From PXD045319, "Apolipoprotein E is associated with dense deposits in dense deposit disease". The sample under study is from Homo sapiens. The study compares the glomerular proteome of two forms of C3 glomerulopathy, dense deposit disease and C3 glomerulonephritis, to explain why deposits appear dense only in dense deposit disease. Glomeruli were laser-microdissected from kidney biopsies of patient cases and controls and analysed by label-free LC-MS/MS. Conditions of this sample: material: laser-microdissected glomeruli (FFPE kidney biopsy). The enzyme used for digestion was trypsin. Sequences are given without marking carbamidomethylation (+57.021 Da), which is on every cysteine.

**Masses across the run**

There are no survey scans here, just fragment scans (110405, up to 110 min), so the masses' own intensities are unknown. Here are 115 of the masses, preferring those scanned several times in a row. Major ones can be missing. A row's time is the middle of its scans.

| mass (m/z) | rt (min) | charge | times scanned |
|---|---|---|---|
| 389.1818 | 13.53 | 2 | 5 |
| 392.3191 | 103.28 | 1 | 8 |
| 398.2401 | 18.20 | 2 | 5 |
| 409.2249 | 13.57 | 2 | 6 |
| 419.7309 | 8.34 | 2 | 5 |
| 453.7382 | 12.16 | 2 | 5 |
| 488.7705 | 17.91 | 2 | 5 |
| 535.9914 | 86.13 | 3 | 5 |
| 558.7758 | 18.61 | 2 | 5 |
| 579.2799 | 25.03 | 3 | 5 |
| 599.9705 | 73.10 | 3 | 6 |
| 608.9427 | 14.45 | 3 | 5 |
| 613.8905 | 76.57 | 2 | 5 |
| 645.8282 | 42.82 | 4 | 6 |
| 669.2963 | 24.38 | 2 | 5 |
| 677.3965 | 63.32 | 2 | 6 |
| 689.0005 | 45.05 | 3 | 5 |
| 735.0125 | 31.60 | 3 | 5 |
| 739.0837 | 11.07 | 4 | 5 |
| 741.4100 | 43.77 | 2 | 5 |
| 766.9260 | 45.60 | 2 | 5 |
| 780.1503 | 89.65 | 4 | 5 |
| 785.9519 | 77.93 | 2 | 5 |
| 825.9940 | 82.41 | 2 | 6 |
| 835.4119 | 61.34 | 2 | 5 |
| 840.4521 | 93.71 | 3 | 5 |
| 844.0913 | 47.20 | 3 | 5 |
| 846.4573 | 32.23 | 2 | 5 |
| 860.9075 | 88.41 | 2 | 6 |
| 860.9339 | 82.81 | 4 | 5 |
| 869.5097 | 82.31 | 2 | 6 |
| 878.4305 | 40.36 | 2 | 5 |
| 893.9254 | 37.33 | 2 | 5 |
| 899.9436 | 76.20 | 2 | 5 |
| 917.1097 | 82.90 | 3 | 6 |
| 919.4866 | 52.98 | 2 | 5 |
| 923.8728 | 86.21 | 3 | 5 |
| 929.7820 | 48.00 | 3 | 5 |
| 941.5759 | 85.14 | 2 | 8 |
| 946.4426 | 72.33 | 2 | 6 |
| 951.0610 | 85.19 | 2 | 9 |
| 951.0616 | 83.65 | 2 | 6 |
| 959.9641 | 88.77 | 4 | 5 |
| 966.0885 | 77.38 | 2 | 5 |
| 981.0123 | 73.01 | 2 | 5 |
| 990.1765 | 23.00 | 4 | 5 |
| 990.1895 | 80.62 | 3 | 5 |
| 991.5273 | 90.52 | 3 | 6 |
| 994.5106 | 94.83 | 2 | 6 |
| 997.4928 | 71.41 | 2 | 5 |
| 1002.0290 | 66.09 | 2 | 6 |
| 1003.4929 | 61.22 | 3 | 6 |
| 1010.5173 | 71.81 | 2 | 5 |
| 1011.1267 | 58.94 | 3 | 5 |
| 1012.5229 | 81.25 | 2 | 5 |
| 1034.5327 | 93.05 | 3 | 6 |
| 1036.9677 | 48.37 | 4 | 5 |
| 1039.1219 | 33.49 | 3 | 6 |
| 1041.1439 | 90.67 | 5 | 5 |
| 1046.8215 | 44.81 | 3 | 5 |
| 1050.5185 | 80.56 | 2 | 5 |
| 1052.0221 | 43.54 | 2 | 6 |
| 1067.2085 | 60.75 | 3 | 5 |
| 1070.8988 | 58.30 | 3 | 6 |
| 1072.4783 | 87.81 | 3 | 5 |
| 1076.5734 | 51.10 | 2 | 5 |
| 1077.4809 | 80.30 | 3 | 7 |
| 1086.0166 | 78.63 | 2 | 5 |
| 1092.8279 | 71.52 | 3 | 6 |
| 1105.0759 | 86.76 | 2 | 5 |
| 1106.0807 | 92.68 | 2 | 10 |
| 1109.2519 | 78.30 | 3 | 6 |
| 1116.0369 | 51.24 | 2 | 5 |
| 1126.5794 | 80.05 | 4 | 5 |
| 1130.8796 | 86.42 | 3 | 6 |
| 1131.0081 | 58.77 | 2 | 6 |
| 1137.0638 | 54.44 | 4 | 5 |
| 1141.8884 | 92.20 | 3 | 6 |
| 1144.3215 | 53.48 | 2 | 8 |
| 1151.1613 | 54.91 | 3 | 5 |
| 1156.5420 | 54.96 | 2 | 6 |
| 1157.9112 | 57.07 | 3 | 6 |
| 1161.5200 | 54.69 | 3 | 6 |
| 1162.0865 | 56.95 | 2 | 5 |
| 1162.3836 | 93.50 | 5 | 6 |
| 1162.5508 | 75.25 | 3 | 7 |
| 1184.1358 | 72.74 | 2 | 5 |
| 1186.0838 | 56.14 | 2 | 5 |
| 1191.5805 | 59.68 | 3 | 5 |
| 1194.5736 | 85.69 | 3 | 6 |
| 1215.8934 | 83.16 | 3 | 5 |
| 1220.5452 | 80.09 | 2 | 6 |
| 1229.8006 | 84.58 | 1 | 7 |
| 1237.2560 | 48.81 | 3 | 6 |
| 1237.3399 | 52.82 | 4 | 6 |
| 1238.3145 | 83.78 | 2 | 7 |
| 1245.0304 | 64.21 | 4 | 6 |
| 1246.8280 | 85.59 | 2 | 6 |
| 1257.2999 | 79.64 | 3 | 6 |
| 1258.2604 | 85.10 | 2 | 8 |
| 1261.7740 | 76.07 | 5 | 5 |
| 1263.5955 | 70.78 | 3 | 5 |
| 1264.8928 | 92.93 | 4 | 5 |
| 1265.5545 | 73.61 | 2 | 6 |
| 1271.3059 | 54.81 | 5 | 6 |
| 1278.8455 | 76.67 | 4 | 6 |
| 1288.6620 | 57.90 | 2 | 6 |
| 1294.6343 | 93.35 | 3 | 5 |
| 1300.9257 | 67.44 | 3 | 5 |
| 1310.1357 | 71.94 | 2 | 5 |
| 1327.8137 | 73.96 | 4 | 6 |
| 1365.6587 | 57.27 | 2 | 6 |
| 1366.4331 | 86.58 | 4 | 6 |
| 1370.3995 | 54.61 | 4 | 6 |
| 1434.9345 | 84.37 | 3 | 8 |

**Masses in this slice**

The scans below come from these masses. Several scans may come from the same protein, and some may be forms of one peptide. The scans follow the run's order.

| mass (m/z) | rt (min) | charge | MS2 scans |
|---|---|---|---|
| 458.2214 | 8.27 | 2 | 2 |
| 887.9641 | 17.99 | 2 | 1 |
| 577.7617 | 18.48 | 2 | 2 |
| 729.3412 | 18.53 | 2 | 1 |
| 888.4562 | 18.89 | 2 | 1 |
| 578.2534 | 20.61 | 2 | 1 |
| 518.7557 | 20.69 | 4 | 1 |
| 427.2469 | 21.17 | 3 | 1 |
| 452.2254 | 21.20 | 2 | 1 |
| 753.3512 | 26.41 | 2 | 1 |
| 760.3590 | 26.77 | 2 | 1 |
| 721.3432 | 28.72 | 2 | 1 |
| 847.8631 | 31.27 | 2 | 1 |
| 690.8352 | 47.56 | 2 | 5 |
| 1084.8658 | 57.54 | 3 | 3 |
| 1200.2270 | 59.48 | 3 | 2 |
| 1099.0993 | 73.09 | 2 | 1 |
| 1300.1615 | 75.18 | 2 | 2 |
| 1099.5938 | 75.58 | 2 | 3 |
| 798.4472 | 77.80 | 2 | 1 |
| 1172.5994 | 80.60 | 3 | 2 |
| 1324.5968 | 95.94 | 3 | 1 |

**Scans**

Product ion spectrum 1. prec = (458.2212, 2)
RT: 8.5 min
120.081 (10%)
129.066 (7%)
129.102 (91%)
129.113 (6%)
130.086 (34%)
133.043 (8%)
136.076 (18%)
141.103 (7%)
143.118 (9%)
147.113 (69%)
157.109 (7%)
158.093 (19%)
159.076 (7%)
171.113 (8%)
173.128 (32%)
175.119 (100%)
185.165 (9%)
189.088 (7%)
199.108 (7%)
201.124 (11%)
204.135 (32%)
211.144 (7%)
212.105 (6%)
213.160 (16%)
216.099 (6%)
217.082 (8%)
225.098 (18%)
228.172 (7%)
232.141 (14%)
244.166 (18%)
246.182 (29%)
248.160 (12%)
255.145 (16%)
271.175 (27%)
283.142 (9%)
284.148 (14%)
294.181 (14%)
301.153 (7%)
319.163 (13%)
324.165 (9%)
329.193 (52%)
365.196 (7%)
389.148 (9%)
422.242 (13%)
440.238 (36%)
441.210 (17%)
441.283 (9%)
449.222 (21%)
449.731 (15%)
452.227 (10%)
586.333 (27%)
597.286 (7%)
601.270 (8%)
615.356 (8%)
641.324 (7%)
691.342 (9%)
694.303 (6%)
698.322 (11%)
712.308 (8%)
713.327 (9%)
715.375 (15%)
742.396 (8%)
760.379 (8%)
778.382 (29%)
Proposed sequence: HSVCIN(deam)GK (very high, 99%)
Protein: Complement factor H-related protein 5 (CFHR5, Q9BXR6)
Peak labels:
| m/z | ion |
|---|---|
| 129.102 | y1-18 |
| 130.086 | y1-17 |
| 133.043 | Imm-C(cam) |
| 147.113 | y1 |
| 204.135 | y2 |
| 225.098 | b2 |
| 301.153 | y3-18 |
| 319.163 | y3 |
| 324.165 | b3 |
| 389.148 | CIN(deam) internal |
| 449.222 | p-18^2 |
| 597.286 | b5 |
| 691.342 | y6 |
| 694.303 | b6-18 |
| 712.308 | b6 |
| 760.379 | y7-18 |
| 778.382 | y7 |

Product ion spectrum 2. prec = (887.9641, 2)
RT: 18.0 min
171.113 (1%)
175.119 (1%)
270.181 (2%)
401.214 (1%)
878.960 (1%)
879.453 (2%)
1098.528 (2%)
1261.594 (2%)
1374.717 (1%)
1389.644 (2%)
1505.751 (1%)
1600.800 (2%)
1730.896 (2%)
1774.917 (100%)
Proposed sequence: VAVVQYSGTGQQRPER (high, 90%)
Protein: Collagen alpha-1(VI) chain (COL6A1, P12109)
Peak labels:
| m/z | ion |
|---|---|
| 171.113 | b2 |
| 175.119 | y1 |
| 270.181 | b3 |
| 401.214 | y3 |
| 878.960 | p-18^2 |
| 879.453 | p-17^2 |
| 1098.528 | y10-17 |
| 1261.594 | y11-17 |
| 1374.717 | b13 |
| 1389.644 | y12-17 |
| 1505.751 | y13 |
| 1600.800 | b15 |
| 1774.917 | p |

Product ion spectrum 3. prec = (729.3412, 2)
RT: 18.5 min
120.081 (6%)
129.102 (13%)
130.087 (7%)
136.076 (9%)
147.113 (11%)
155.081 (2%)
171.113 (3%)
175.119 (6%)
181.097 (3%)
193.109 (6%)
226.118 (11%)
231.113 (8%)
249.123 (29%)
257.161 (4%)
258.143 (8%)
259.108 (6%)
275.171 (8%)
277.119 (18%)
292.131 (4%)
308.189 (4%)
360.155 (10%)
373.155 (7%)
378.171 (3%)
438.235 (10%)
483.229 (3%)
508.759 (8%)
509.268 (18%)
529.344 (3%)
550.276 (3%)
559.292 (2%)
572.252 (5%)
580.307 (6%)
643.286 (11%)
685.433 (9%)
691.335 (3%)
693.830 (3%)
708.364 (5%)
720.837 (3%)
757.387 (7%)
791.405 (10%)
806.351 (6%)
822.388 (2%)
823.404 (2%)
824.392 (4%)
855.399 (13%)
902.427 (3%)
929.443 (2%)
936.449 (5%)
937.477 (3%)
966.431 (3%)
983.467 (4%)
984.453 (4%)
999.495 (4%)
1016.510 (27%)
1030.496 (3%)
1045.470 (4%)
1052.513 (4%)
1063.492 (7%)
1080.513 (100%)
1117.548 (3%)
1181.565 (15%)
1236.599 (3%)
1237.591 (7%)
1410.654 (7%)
Proposed sequence: EFTPQM(ox)QAAYQK (very high, 99%)
Protein: Hemoglobin subunit delta (HBD, P02042) (or a close relative)
Peak labels:
| m/z | ion |
|---|---|
| 120.081 | Imm-F |
| 129.102 | y1-18 |
| 130.087 | y1-17 |
| 136.076 | Imm-Y |
| 147.113 | y1 |
| 226.118 | PQ internal |
| 249.123 | a2 |
| 257.161 | y2-18 |
| 258.143 | y2-17 |
| 259.108 | b2-18 |
| 275.171 | y2 |
| 277.119 | b2 |
| 292.131 | YQ internal |
| 360.155 | b3-18 |
| 373.155 | PQM(ox) internal |
| 378.171 | b3 |
| 438.235 | y3 |
| 509.268 | y4 |
| 572.252 | PQM(ox)QA internal |
| 580.307 | y5 |
| 643.286 | PQM(ox)QAA internal |
| 691.335 | y6-17 |
| 708.364 | y6 |
| 720.837 | p-17^2 |
| 791.405 | y7-64 |
| 855.399 | y7 |
| 966.431 | y8-17 |
| 983.467 | y8 |
| 1016.510 | y9-64 |
| 1063.492 | y9-17 |
| 1080.513 | y9 |
| 1181.565 | y10 |

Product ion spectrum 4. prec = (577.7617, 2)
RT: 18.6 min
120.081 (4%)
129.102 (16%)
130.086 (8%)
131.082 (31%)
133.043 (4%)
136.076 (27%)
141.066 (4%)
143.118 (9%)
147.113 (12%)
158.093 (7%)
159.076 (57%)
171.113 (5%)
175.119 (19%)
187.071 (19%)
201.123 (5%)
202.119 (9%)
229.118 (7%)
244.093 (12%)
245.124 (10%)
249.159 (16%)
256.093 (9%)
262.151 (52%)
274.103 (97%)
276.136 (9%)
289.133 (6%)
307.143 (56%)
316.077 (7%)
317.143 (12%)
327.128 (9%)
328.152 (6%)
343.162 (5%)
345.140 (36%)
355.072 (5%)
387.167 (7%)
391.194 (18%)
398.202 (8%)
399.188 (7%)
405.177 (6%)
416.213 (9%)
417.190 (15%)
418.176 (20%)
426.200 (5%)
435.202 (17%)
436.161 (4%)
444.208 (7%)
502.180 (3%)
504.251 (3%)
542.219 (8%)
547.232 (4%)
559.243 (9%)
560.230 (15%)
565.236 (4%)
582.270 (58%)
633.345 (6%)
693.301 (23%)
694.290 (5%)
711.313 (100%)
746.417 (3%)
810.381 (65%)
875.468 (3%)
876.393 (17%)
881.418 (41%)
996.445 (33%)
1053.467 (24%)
Proposed sequence: TGDAVEFQCK (very high, 99%)
Protein: Complement factor H-related protein 5 (CFHR5, Q9BXR6)
Peak labels:
| m/z | ion |
|---|---|
| 120.081 | Imm-F |
| 129.102 | y1-18 |
| 130.086 | y1-17 |
| 131.082 | a2 |
| 133.043 | Imm-C(cam) |
| 141.066 | b2-18 |
| 143.118 | AV-28 internal |
| 147.113 | y1 |
| 159.076 | b2 |
| 171.113 | AV internal |
| 187.071 | DA internal |
| 201.123 | VE-28 internal |
| 229.118 | VE internal |
| 244.093 | GDA internal |
| 256.093 | b3-18 |
| 274.103 | b3 |
| 276.136 | FQ internal |
| 289.133 | y2-18 |
| 307.143 | y2 |
| 317.143 | a4 |
| 327.128 | b4-18 |
| 343.162 | GDAV internal |
| 345.140 | b4 |
| 387.167 | EFQ-18 internal |
| 405.177 | EFQ internal |
| 416.213 | a5 |
| 417.190 | y3-18 |
| 418.176 | y3-17 |
| 426.200 | b5-18 |
| 435.202 | y3 |
| 436.161 | FQC internal |
| 444.208 | b5 |
| 582.270 | y4 |
| 693.301 | y5-18 |
| 694.290 | y5-17 |
| 711.313 | y5 |
| 810.381 | y6 |
| 881.418 | y7 |
| 996.445 | y8 |
| 1053.467 | y9 |

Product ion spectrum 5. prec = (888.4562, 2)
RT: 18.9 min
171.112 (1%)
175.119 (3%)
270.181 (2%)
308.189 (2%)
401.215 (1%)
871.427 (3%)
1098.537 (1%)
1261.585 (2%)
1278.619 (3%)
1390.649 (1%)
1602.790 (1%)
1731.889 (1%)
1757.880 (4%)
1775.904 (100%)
Compared with scan 2, this peptide measures about 0.98 Da heavier. The peaks in common include scan 2's b2, b3, y1 and y3.
Proposed sequence: VAVVQ(deam)YSGTGQQRPER (high, 85%)
Protein: Collagen alpha-1(VI) chain (COL6A1, P12109)
Peak labels:
| m/z | ion |
|---|---|
| 171.112 | b2 |
| 175.119 | y1 |
| 270.181 | b3 |
| 401.215 | y3 |
| 1098.537 | y10-17 |
| 1261.585 | y11-17 |
| 1278.619 | y11 |
| 1775.904 | p |

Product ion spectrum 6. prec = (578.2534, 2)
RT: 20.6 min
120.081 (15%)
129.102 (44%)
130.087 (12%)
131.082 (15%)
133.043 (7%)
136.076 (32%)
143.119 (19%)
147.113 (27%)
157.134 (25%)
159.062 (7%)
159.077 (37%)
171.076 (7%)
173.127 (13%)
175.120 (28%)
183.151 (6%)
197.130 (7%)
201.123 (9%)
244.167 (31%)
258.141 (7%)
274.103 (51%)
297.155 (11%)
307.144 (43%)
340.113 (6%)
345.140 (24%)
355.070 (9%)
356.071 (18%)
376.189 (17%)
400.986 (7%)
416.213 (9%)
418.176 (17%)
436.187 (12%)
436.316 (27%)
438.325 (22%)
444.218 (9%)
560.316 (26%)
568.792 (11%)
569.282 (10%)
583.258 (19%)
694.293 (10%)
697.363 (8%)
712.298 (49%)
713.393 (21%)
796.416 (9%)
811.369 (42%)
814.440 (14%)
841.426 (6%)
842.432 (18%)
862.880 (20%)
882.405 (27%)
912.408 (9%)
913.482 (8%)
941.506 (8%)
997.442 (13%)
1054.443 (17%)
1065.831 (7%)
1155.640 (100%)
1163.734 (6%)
Against scan 4, this peptide measures about 0.98 Da heavier. Shared peaks include that scan's b2, b3, b4, y1 and y2. Shifted by that mass: scan 4's y3 to 436.187, y4 to 583.258, y5 to 712.298, y6 to 811.369, y7 to 882.405.
Proposed sequence: TGDAVEFQ(deam)CK (very high, 99%)
Protein: Complement factor H-related protein 5 (CFHR5, Q9BXR6)
Peak labels:
| m/z | ion |
|---|---|
| 120.081 | Imm-F |
| 129.102 | y1-18 |
| 130.087 | y1-17 |
| 131.082 | a2 |
| 133.043 | Imm-C(cam) |
| 147.113 | y1 |
| 159.077 | b2 |
| 274.103 | b3 |
| 307.144 | y2 |
| 345.140 | b4 |
| 376.189 | VEF internal |
| 418.176 | y3-18 |
| 436.187 | y3 |
| 583.258 | y4 |
| 694.293 | y5-18 |
| 712.298 | y5 |
| 811.369 | y6 |
| 882.405 | y7 |
| 997.442 | y8 |
| 1054.443 | y9 |

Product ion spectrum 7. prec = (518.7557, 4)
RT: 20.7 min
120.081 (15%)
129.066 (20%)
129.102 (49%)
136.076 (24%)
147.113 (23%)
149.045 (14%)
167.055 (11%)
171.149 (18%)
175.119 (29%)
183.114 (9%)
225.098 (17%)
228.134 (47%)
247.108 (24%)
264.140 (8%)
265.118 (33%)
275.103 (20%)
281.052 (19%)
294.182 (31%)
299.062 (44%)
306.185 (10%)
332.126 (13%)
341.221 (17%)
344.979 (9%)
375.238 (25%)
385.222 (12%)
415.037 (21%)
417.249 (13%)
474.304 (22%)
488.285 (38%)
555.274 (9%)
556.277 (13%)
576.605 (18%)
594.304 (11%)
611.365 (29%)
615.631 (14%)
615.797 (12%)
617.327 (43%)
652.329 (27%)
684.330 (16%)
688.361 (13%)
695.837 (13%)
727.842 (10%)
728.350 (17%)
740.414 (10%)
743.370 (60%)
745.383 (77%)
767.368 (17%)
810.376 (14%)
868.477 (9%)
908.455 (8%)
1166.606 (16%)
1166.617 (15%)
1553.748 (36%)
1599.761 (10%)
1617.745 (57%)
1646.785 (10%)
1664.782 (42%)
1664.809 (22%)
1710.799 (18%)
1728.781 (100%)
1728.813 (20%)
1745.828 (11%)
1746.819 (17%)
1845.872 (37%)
Proposed sequence: AGVVQYSHSQM(ox)QEHVSLR (very high, 99%)
Protein: Collagen alpha-1(VI) chain (COL6A1, P12109)
Peak labels:
| m/z | ion |
|---|---|
| 129.066 | b2 |
| 136.076 | Imm-Y |
| 175.119 | y1 |
| 228.134 | b3 |
| 306.185 | y5^2 |
| 375.238 | y3 |
| 474.304 | y4 |
| 611.365 | y5 |
| 615.631 | y15^3 |
| 615.797 | y10^2 |
| 652.329 | y11-64^2 |
| 684.330 | y11^2 |
| 727.842 | y12^2 |
| 728.350 | y12^2 M+1 |
| 740.414 | y6 |
| 868.477 | y7 |
| 1553.748 | y13-64 |
| 1599.761 | y13-18 |
| 1617.745 | y13 |
| 1728.781 | y14-17 |
| 1745.828 | y14 |
| 1746.819 | y14 M+1 |

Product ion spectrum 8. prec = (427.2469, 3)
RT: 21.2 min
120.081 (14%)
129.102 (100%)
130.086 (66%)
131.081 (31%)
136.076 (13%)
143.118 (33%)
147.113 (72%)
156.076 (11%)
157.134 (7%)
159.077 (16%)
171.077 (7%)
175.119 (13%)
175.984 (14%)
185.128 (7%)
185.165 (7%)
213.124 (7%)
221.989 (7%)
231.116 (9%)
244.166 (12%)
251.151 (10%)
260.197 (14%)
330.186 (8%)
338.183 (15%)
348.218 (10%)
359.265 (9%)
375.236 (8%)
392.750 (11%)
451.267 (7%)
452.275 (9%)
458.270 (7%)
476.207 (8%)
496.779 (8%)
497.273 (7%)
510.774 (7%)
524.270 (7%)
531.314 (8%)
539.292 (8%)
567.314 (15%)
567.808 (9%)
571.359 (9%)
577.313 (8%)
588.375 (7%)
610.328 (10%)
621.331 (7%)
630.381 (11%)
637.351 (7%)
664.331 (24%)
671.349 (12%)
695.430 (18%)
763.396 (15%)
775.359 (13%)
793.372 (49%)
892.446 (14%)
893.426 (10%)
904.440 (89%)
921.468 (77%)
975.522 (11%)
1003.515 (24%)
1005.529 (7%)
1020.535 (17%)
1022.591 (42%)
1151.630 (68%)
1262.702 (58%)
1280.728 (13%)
Proposed sequence: KESYK(me)VGDVLK (moderate, 80%) or K(me)ESYKVGDVLK (very low, 5%)
Protein: Complement factor H-related protein 5 (CFHR5, Q9BXR6)
Peak labels under the best match:
| m/z | ion |
|---|---|
| 129.102 | y1-18 |
| 130.086 | y1-17 |
| 136.076 | Imm-Y |
| 147.113 | y1 |
| 260.197 | y2 |
| 359.265 | y3 |
| 510.774 | b9^2 |
| 531.314 | y5 |
| 567.314 | b10^2 |
| 567.808 | y10-17^2 |
| 630.381 | y6 |
| 904.440 | b8-17 |
| 921.468 | b8 |
| 1003.515 | b9-17 |
| 1020.535 | b9 |
| 1022.591 | y9 |
| 1151.630 | y10 |

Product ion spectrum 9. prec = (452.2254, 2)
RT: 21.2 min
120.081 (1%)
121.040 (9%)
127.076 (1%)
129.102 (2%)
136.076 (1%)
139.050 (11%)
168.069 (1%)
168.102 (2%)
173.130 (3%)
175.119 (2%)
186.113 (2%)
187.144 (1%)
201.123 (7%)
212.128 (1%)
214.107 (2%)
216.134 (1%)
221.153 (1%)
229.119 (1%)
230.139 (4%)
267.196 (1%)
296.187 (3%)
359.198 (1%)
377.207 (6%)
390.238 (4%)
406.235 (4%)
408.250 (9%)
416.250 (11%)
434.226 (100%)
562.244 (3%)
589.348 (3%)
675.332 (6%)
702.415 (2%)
Proposed sequence: EVLEEER (high, 90%)
Protein: Uncharacterized protein C11orf97 (C11orf97, A0A1B0GVM6)
Peak labels:
| m/z | ion |
|---|---|
| 175.119 | y1 |
| 201.123 | a2 |
| 229.119 | b2 |
| 562.244 | y4 |
| 675.332 | y5 |

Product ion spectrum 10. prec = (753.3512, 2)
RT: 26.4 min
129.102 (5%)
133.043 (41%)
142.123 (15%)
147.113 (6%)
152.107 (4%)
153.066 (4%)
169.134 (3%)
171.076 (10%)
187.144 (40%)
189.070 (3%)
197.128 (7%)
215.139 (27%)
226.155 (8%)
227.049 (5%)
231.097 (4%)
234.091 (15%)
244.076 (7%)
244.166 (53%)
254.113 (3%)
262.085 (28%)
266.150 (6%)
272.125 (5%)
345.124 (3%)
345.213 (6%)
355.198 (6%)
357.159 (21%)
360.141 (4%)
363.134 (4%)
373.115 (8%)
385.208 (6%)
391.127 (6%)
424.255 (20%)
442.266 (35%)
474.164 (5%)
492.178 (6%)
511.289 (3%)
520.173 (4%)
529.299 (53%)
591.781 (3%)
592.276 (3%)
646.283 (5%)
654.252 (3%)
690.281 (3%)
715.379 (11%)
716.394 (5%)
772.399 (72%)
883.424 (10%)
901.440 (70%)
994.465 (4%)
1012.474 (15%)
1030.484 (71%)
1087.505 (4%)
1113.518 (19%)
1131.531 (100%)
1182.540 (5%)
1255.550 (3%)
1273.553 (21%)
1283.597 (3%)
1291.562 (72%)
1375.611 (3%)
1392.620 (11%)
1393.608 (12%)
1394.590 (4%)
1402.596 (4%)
Proposed sequence: ITCTEEGWSPTPK (very high, 99%)
Protein: Complement factor H-related protein 5 (CFHR5, Q9BXR6) (or a close relative)
Peak labels:
| m/z | ion |
|---|---|
| 129.102 | y1-18 |
| 133.043 | Imm-C(cam) |
| 147.113 | y1 |
| 187.144 | a2 |
| 197.128 | b2-18 |
| 215.139 | b2 |
| 226.155 | y2-18 |
| 231.097 | TE internal |
| 234.091 | TC-28 internal |
| 244.076 | TC-18 internal |
| 244.166 | y2 |
| 262.085 | TC internal |
| 345.124 | TCT-18 internal |
| 345.213 | y3 |
| 357.159 | b3-18 |
| 360.141 | TEE internal |
| 363.134 | TCT internal |
| 373.115 | CTE-18 internal |
| 391.127 | CTE internal |
| 424.255 | y4-18 |
| 442.266 | y4 |
| 492.178 | TCTE internal |
| 511.289 | y5-18 |
| 520.173 | CTEE internal |
| 529.299 | y5 |
| 646.283 | y11^2 |
| 715.379 | y6 |
| 772.399 | y7 |
| 883.424 | y8-18 |
| 901.440 | y8 |
| 1012.474 | y9-18 |
| 1030.484 | y9 |
| 1113.518 | y10-18 |
| 1131.531 | y10 |
| 1273.553 | y11-18 |
| 1291.562 | y11 |
| 1392.620 | y12 |

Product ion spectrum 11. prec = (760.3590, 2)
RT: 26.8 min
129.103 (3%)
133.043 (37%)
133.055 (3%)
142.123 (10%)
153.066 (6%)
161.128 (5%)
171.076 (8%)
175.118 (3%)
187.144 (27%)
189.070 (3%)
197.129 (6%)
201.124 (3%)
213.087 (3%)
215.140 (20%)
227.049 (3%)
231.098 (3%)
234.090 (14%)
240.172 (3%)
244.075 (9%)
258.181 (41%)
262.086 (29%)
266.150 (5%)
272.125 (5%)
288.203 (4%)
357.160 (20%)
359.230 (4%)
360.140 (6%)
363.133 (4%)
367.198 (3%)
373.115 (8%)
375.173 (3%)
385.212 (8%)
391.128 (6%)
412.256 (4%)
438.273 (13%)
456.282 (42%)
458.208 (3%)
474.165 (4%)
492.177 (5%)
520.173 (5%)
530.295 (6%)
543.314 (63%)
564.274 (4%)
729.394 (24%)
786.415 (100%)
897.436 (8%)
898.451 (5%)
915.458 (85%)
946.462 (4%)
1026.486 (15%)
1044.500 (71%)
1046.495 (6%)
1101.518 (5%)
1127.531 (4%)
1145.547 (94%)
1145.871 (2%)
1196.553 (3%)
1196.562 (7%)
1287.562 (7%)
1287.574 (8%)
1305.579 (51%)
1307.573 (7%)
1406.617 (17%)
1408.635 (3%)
Proposed sequence: unknown

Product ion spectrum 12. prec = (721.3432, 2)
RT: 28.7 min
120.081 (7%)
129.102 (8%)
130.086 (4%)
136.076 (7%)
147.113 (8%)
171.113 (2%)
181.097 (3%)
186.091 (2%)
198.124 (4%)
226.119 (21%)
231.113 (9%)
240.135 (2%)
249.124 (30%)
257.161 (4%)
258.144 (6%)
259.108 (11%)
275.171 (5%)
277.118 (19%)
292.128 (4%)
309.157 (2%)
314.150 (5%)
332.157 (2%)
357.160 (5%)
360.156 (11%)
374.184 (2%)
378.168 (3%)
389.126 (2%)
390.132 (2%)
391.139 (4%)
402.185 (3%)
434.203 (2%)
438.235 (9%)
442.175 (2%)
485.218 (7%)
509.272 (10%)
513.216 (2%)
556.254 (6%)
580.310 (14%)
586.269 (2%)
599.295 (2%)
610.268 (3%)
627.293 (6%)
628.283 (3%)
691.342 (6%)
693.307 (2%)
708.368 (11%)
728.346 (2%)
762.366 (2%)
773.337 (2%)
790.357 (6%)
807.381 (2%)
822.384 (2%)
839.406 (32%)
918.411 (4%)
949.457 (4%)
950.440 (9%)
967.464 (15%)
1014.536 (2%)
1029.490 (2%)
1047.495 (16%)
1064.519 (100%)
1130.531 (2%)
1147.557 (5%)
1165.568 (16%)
Relative to scan 3, the neutral mass is about 16.00 Da lighter. The peaks in common include scan 3's b2, b3, y1, y2, y3, y4, y5 and y6. Moved by the same mass: that scan's y7 to 839.406, y8 to 967.464, y9 to 1064.519, y10 to 1165.568.
Proposed sequence: EFTPQMQAAYQK (very high, 99%)
Protein: Hemoglobin subunit delta (HBD, P02042) (or a close relative)
Peak labels:
| m/z | ion |
|---|---|
| 120.081 | Imm-F |
| 129.102 | y1-18 |
| 130.086 | y1-17 |
| 136.076 | Imm-Y |
| 147.113 | y1 |
| 198.124 | PQ-28 internal |
| 226.119 | PQ internal |
| 249.124 | a2 |
| 257.161 | y2-18 |
| 258.144 | y2-17 |
| 259.108 | b2-18 |
| 275.171 | y2 |
| 277.118 | b2 |
| 292.128 | YQ internal |
| 357.160 | PQM internal |
| 360.156 | b3-18 |
| 378.168 | b3 |
| 434.203 | QAAY internal |
| 438.235 | y3 |
| 485.218 | PQMQ internal |
| 509.272 | y4 |
| 556.254 | PQMQA internal |
| 580.310 | y5 |
| 627.293 | PQMQAA internal |
| 691.342 | y6-17 |
| 708.368 | y6 |
| 822.384 | y7-17 |
| 839.406 | y7 |
| 950.440 | y8-17 |
| 967.464 | y8 |
| 1047.495 | y9-17 |
| 1064.519 | y9 |
| 1147.557 | y10-18 |
| 1165.568 | y10 |

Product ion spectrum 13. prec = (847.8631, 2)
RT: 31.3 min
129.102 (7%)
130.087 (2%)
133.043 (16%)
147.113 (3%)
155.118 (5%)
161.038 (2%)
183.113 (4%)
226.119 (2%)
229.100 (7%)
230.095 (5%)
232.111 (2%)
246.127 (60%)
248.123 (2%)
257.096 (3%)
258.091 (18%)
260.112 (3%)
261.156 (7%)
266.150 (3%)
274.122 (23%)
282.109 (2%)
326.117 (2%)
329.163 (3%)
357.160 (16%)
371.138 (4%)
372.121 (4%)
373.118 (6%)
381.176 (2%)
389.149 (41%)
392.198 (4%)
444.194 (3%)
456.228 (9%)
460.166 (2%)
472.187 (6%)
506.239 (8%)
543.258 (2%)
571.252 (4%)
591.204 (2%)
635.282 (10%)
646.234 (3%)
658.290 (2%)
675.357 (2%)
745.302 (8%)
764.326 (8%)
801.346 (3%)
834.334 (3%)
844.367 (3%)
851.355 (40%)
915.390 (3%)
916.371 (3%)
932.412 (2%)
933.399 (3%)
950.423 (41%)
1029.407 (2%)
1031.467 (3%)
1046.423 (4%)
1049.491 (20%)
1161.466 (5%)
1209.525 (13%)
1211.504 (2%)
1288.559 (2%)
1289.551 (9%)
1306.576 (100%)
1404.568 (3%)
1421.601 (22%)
Proposed sequence: CLDPCVVSEENMNK (very high, 99%)
Protein: Complement factor H-related protein 5 (CFHR5, Q9BXR6)
Peak labels:
| m/z | ion |
|---|---|
| 129.102 | y1-18 |
| 130.087 | y1-17 |
| 133.043 | a1 |
| 147.113 | y1 |
| 230.095 | PC-28 internal |
| 246.127 | a2 |
| 258.091 | PC internal |
| 261.156 | y2 |
| 274.122 | b2 |
| 357.160 | PCV internal |
| 371.138 | b3-18 |
| 373.118 | DPC internal |
| 389.149 | b3 |
| 392.198 | y3 |
| 456.228 | PCVV internal |
| 460.166 | SEEN internal |
| 472.187 | DPCV internal |
| 506.239 | y4 |
| 543.258 | PCVVS internal |
| 635.282 | y5 |
| 646.234 | b5 |
| 745.302 | b6 |
| 764.326 | y6 |
| 834.334 | y7-17 |
| 844.367 | b7 |
| 851.355 | y7 |
| 932.412 | y8-18 |
| 933.399 | y8-17 |
| 950.423 | y8 |
| 1049.491 | y9 |
| 1209.525 | y10 |
| 1288.559 | y11-18 |
| 1289.551 | y11-17 |
| 1306.576 | y11 |
| 1404.568 | y12-17 |
| 1421.601 | y12 |

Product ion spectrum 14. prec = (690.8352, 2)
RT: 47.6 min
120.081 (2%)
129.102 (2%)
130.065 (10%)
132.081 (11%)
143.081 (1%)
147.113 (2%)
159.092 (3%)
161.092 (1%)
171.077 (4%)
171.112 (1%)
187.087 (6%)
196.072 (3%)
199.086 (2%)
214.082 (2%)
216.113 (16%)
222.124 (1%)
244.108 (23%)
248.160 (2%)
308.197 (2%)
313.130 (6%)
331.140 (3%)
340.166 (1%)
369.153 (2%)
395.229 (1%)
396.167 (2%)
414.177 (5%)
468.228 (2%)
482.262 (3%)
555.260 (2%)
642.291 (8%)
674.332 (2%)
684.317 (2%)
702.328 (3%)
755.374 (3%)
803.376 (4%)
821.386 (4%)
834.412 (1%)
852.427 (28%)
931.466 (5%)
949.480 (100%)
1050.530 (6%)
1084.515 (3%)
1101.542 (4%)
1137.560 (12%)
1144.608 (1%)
Proposed sequence: GWSTPPICSFTK (very high, 99%)
Protein: Complement factor H-related protein 5 (CFHR5, Q9BXR6)
Peak labels:
| m/z | ion |
|---|---|
| 120.081 | Imm-F |
| 129.102 | y1-18 |
| 147.113 | y1 |
| 159.092 | Imm-W |
| 216.113 | a2 |
| 244.108 | b2 |
| 248.160 | y2 |
| 308.197 | PPI internal |
| 313.130 | b3-18 |
| 331.140 | b3 |
| 395.229 | y3 |
| 414.177 | b4-18 |
| 468.228 | PPIC internal |
| 482.262 | y4 |
| 555.260 | PPICS internal |
| 642.291 | y5 |
| 702.328 | PPICSF internal |
| 755.374 | y6 |
| 834.412 | y7-18 |
| 852.427 | y7 |
| 931.466 | y8-18 |
| 949.480 | y8 |
| 1050.530 | y9 |
| 1137.560 | y10 |

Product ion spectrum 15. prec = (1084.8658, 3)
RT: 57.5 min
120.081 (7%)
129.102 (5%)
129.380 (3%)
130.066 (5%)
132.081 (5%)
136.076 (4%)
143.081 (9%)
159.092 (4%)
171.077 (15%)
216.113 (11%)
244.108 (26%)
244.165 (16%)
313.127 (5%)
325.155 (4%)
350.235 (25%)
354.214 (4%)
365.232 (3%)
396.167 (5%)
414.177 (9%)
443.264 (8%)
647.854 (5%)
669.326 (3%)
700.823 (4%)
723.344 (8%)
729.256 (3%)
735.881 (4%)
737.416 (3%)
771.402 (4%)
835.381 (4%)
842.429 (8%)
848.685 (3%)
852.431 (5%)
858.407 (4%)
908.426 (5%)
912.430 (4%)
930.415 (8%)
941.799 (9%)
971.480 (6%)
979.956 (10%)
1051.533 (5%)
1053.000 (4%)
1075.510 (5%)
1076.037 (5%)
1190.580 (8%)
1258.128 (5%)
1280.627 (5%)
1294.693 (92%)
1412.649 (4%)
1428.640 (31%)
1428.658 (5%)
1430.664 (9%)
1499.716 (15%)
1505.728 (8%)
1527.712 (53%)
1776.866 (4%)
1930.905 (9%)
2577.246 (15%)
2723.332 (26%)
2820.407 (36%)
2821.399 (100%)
Proposed sequence: GWSTPPICSFTK(me)GECHVPILEANVDAQPK (very low, 25%) or GWSTPPICSFTKGE(me)CHVPILEANVDAQPK (very low, 5%)
Protein: Complement factor H-related protein 5 (CFHR5, Q9BXR6), if the peptide is right
Peak labels under the best match:
| m/z | ion |
|---|---|
| 120.081 | Imm-F |
| 129.102 | y1-18 |
| 159.092 | Imm-W |
| 216.113 | a2 |
| 244.108 | b2 |
| 244.165 | y2 |
| 313.127 | b3-18 |
| 354.214 | y3-18 |
| 414.177 | b4-18 |
| 443.264 | y4 |
| 647.854 | y12^2 |
| 771.402 | y7 |
| 842.429 | y8 |
| 930.415 | b16^2 |
| 971.480 | y9 |
| 979.956 | b17^2 |
| 1051.533 | y19-18^2 |
| 1294.693 | y12 |
| 2821.399 | y25 |

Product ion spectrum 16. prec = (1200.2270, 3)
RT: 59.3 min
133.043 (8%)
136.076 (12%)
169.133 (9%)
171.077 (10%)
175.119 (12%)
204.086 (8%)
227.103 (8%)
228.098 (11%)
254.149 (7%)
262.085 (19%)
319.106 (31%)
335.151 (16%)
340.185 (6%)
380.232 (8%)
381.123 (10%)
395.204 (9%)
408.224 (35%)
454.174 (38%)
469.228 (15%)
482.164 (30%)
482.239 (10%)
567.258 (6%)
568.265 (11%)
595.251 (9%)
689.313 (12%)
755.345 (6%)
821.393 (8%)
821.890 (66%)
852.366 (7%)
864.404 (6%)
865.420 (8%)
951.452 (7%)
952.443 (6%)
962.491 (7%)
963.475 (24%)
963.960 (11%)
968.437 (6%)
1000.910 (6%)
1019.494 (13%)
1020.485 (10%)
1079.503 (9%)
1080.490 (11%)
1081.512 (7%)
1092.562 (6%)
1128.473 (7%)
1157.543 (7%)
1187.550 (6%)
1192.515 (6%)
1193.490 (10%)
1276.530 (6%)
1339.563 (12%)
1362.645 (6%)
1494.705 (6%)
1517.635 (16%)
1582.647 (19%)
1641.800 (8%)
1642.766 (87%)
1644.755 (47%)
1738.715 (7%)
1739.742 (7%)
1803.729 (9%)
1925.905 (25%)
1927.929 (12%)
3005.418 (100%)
Proposed sequence: TCGYIPELEYGYVQPSVPPYQHGVSVEVN(deam)CR (moderate, 65%) or TCGYIPELEYGYVQPSVPPYQ(deam)HGVSVEVNCR (very low, 10%)
Protein: Complement factor H-related protein 5 (CFHR5, Q9BXR6), if the peptide is right
Peak labels under the best match:
| m/z | ion |
|---|---|
| 133.043 | Imm-C(cam) |
| 136.076 | Imm-Y |
| 175.119 | y1 |
| 262.085 | b2 |
| 319.106 | b3 |
| 335.151 | y2 |
| 381.123 | CGY internal |
| 454.174 | a4 |
| 469.228 | PELE internal |
| 482.164 | b4 |
| 482.239 | y8^2 |
| 567.258 | a5 |
| 595.251 | b5 |
| 689.313 | PELEYG internal |
| 821.890 | y14^2 |
| 864.404 | y7 |
| 963.475 | y8 |
| 1020.485 | y9 |
| 1157.543 | y10 |
| 1642.766 | y14 |
| 1925.905 | y17 |

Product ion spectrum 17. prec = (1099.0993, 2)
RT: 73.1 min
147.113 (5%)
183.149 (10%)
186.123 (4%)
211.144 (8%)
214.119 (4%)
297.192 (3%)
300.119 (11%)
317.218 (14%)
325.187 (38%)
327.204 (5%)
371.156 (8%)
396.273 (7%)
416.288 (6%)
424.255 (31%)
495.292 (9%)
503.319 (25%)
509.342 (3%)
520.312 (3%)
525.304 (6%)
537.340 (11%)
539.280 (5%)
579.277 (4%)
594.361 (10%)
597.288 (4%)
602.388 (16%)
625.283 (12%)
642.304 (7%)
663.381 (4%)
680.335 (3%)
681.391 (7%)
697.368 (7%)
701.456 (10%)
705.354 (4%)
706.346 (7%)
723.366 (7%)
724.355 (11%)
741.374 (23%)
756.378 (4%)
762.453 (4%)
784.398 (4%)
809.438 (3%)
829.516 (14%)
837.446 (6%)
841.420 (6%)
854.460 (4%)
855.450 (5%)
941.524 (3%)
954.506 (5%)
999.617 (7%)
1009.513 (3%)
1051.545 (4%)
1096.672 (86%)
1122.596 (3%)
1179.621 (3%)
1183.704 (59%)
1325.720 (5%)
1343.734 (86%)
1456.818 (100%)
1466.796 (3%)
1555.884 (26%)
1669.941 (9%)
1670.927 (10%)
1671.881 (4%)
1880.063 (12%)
Proposed sequence: DTTPLNVLCSPGIQVVSVGIK (very high, 99%)
Protein: Collagen alpha-1(VI) chain (COL6A1, P12109)
Peak labels:
| m/z | ion |
|---|---|
| 147.113 | y1 |
| 183.149 | PL-28 internal |
| 186.123 | NV-28 internal |
| 211.144 | PL internal |
| 214.119 | NV internal |
| 300.119 | b3-18 |
| 317.218 | y3 |
| 325.187 | PLN internal |
| 327.204 | LNV internal |
| 416.288 | y4 |
| 424.255 | PLNV internal |
| 495.292 | PGIQV internal |
| 503.319 | y5 |
| 537.340 | PLNVL internal |
| 594.361 | PGIQVV internal |
| 602.388 | y6 |
| 625.283 | b6-17 |
| 642.304 | b6 |
| 697.368 | PLNVLC internal |
| 701.456 | y7 |
| 723.366 | b7-18 |
| 724.355 | b7-17 |
| 741.374 | b7 |
| 829.516 | y8 |
| 854.460 | b8 |
| 999.617 | y10 |
| 1096.672 | y11 |
| 1183.704 | y12 |
| 1325.720 | y13-18 |
| 1343.734 | y13 |
| 1456.818 | y14 |
| 1555.884 | y15 |
| 1669.941 | y16 |
| 1880.063 | y18 |

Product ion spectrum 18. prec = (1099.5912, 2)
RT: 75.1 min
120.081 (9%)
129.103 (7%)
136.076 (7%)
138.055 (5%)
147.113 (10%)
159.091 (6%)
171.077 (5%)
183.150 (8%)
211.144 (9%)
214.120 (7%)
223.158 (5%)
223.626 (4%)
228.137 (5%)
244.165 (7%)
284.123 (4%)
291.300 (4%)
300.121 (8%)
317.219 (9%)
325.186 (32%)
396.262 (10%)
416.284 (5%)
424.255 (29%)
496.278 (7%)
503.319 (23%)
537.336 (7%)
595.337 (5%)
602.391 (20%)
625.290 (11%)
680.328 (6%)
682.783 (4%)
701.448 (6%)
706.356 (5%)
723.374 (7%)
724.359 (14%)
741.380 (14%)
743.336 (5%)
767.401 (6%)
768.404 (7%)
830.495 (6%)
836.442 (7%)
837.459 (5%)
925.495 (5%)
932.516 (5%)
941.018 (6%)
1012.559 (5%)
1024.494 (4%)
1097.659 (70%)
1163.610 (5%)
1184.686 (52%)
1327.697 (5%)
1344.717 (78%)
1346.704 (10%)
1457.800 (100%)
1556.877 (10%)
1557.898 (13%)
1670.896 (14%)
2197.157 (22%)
Against scan 17, the neutral mass is about 0.98 Da heavier. Shared peaks include that scan's b7, y1, y3, y4, y5, y6 and y7. Moved by the same mass: scan 17's y8 to 830.495, y11 to 1097.659, y12 to 1184.686, y13 to 1344.717, y14 to 1457.800.
Proposed sequence: DTTPLNVLCSPGIQ(deam)VVSVGIK (very high, 99%)
Protein: Collagen alpha-1(VI) chain (COL6A1, P12109)
Peak labels:
| m/z | ion |
|---|---|
| 129.103 | y1-18 |
| 147.113 | y1 |
| 183.150 | PL-28 internal |
| 211.144 | PL internal |
| 214.120 | NV internal |
| 300.121 | b3-18 |
| 317.219 | y3 |
| 325.186 | PLN internal |
| 416.284 | y4 |
| 424.255 | PLNV internal |
| 496.278 | PGIQ(deam)V internal |
| 503.319 | y5 |
| 537.336 | PLNVL internal |
| 602.391 | y6 |
| 625.290 | b6-17 |
| 701.448 | y7 |
| 723.374 | b7-18 |
| 724.359 | b7-17 |
| 741.380 | b7 |
| 830.495 | y8 |
| 836.442 | b8-18 |
| 932.516 | y18-17^2 |
| 941.018 | y18^2 |
| 1097.659 | y11 |
| 1184.686 | y12 |
| 1327.697 | y13-17 |
| 1344.717 | y13 |
| 1457.800 | y14 |
| 1556.877 | y15 |
| 1670.896 | y16 |

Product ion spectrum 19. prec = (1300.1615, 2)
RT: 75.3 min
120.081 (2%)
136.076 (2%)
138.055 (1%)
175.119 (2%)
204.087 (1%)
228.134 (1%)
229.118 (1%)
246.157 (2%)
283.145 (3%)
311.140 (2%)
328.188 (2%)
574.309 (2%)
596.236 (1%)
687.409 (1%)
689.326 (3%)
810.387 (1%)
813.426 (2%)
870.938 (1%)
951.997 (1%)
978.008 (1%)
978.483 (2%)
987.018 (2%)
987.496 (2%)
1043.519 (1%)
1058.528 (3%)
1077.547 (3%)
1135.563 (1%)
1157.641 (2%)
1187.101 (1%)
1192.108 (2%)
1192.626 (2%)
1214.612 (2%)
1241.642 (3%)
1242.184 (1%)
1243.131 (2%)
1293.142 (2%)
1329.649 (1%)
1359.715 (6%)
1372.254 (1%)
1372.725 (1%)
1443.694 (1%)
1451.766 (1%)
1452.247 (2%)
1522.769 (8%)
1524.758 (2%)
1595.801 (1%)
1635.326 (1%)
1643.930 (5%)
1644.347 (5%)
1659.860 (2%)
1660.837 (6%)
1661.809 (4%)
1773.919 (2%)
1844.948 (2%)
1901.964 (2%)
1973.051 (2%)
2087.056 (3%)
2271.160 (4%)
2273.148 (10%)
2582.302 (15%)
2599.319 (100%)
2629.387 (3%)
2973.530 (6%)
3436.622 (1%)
Proposed sequence: unknown

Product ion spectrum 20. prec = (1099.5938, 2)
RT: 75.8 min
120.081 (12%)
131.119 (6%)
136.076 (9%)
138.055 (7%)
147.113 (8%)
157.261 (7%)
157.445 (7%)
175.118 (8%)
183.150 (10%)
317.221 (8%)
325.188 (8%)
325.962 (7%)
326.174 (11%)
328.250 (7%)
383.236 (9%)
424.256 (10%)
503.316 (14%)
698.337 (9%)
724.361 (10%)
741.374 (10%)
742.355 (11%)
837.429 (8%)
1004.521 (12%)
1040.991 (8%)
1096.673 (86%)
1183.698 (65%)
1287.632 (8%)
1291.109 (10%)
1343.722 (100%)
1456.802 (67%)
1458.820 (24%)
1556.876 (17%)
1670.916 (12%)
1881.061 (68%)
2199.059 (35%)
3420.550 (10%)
Same precursor as scan 18. A modification may sit on another residue here, which would move the fragments between the two sites. The peaks in common include scan 18's y1, y3, y5 and y16.
Proposed sequence: DTTPLN(deam)VLCSPGIQVVSVGIK (moderate, 70%)
Protein: Collagen alpha-1(VI) chain (COL6A1, P12109), if the peptide is right
Peak labels:
| m/z | ion |
|---|---|
| 147.113 | y1 |
| 317.221 | y3 |
| 503.316 | y5 |
| 724.361 | b7-18 |
| 742.355 | b7 |
| 837.429 | b8-18 |
| 1096.673 | y11 |
| 1183.698 | y12 |
| 1343.722 | y13 |
| 1456.802 | y14 |
| 1670.916 | y16 |
| 1881.061 | y18 |

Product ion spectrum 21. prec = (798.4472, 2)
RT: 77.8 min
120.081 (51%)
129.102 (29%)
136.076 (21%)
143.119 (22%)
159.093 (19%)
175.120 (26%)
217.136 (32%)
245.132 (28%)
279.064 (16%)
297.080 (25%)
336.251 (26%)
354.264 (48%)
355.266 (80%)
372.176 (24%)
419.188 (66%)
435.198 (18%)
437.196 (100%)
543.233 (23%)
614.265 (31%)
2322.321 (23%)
Proposed sequence: unassigned

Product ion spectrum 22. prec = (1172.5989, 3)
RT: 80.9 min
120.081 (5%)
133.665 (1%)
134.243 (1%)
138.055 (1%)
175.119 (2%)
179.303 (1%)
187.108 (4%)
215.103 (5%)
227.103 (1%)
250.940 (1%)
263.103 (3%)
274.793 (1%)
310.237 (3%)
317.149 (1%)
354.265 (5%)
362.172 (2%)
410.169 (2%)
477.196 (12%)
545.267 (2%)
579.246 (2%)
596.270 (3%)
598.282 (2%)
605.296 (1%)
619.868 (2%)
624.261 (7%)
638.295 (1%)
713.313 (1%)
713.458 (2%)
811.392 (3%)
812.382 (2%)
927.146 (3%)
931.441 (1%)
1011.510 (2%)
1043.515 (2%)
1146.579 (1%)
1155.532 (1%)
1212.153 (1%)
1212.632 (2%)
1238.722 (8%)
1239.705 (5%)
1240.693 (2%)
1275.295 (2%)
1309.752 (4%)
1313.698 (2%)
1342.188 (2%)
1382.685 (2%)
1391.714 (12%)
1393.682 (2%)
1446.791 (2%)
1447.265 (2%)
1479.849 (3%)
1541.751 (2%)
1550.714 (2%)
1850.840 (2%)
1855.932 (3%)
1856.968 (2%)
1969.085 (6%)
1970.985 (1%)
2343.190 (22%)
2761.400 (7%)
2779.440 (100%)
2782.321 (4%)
Proposed sequence: DVFDFIPGSDQLNVISCQ(deam)GLAPSQGRPGLSLVK (very low, 35%) or DVFDFIPGSDQLN(deam)VISCQGLAPSQGRPGLSLVK (very low, 30%) or DVFDFIPGSDQ(deam)LNVISCQGLAPSQGRPGLSLVK (very low, 20%)
Protein: Collagen alpha-1(VI) chain (COL6A1, P12109)
Peak labels under the best match:
| m/z | ion |
|---|---|
| 120.081 | Imm-F |
| 187.108 | a2 |
| 215.103 | b2 |
| 263.103 | FD internal |
| 362.172 | b3 |
| 410.169 | FDF internal |
| 477.196 | b4 |
| 596.270 | a5 |
| 598.282 | PGSDQL internal |
| 619.868 | y12^2 |
| 624.261 | b5 |
| 713.458 | y7 |
| 1212.153 | y23^2 |
| 1238.722 | y12 |
| 1309.752 | y13 |
| 1393.682 | b26-17^2 |
| 1446.791 | y28^2 |
| 1479.849 | y15 |
| 1969.085 | y19 |
| 2761.400 | y27-18 |
| 2779.440 | y27 |

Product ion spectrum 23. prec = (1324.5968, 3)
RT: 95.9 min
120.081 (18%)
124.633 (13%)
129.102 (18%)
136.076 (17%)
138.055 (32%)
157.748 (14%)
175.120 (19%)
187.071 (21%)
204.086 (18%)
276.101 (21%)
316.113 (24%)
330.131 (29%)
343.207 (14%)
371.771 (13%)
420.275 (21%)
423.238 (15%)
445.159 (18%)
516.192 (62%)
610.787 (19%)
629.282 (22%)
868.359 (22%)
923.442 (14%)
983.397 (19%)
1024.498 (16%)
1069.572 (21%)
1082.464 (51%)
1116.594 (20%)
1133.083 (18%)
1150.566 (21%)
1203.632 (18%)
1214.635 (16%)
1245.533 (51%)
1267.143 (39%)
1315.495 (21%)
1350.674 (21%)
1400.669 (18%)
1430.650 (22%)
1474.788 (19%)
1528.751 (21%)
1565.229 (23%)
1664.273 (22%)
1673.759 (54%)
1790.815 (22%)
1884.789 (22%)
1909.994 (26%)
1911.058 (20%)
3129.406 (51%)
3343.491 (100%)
Proposed sequence: DAEEAISQTIDTIVDMIKNNVEQVCCSFECQ(deam)PAR (moderate, 65%) or DAEEAISQTIDTIVDMIKNN(deam)VEQVCCSFECQPAR (very low, 10%) or DAEEAISQTIDTIVDMIKN(deam)NVEQVCCSFECQPAR (very low, 5%)
Protein: Collagen alpha-1(VI) chain (COL6A1, P12109), if the peptide is right
Peak labels under the best match:
| m/z | ion |
|---|---|
| 120.081 | Imm-F |
| 175.120 | y1 |
| 187.071 | b2 |
| 316.113 | b3 |
| 330.131 | AEE internal |
| 343.207 | y3 |
| 445.159 | b4 |
| 516.192 | b5 |
| 629.282 | b6 |
| 1315.495 | y10 |
| 1400.669 | b25-17^2 |
| 1884.789 | y15 |
| 3343.491 | y28 |

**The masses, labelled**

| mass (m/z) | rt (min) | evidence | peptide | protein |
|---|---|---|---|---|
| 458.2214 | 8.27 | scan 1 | HSVCIN(deam)GK | CFHR5 |
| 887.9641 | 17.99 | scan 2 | VAVVQYSGTGQQRPER | COL6A1 |
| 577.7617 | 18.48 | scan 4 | TGDAVEFQCK | CFHR5 |
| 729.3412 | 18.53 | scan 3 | EFTPQM(ox)QAAYQK | HBD (or a close relative) |
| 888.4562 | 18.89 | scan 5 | VAVVQ(deam)YSGTGQQRPER | COL6A1 |
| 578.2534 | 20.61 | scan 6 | TGDAVEFQ(deam)CK | CFHR5 |
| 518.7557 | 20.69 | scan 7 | AGVVQYSHSQM(ox)QEHVSLR | COL6A1 |
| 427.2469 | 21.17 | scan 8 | KESYK(me)VGDVLK (site uncertain) | CFHR5 |
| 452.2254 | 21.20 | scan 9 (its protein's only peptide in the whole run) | EVLEEER | C11orf97 (rests on one peptide) |
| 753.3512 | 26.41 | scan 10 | ITCTEEGWSPTPK | CFHR5 (or a close relative) |
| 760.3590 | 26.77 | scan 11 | no label | - |
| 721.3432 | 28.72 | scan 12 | EFTPQMQAAYQK | HBD (or a close relative) |
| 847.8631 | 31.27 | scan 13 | CLDPCVVSEENMNK | CFHR5 |
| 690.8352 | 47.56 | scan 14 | GWSTPPICSFTK | CFHR5 |
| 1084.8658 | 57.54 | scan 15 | GWSTPPICSFTK(me)GECHVPILEANVDAQPK (only a guess) | CFHR5, if the peptide is right |
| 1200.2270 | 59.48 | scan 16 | TCGYIPELEYGYVQPSVPPYQHGVSVEVN(deam)CR (uncertain) | CFHR5, if the peptide is right |
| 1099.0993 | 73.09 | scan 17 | DTTPLNVLCSPGIQVVSVGIK | COL6A1 |
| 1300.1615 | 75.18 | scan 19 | no label | - |
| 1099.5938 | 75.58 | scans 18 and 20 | DTTPLNVLCSPGIQ(deam)VVSVGIK | COL6A1 |
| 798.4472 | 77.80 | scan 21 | no label | - |
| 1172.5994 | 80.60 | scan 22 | DVFDFIPGSDQLNVISCQ(deam)GLAPSQGRPGLSLVK (site uncertain) | COL6A1 |
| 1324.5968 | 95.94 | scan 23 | DAEEAISQTIDTIVDMIKNNVEQVCCSFECQ(deam)PAR (uncertain) | COL6A1, if the peptide is right |

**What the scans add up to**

- Scans 1, 4, 6, 8, 10, 13 and 14: 6 peptides of Complement factor H-related protein 5 (CFHR5, Q9BXR6). These scans cover residues 70-82, 133-144, 162-172, 367-374, 503-516 and 533-542 of its 569 residues. 1 of the peptides could also come from a close relative. Scans 15 and 16 may belong here too.
- Scans 2, 5, 7, 17, 18 and 22: 4 peptides of Collagen alpha-1(VI) chain (COL6A1, P12109). These scans cover residues 660-677, 737-790 and 873-888 of its 1028 residues. Scans 20 and 23 may belong here too.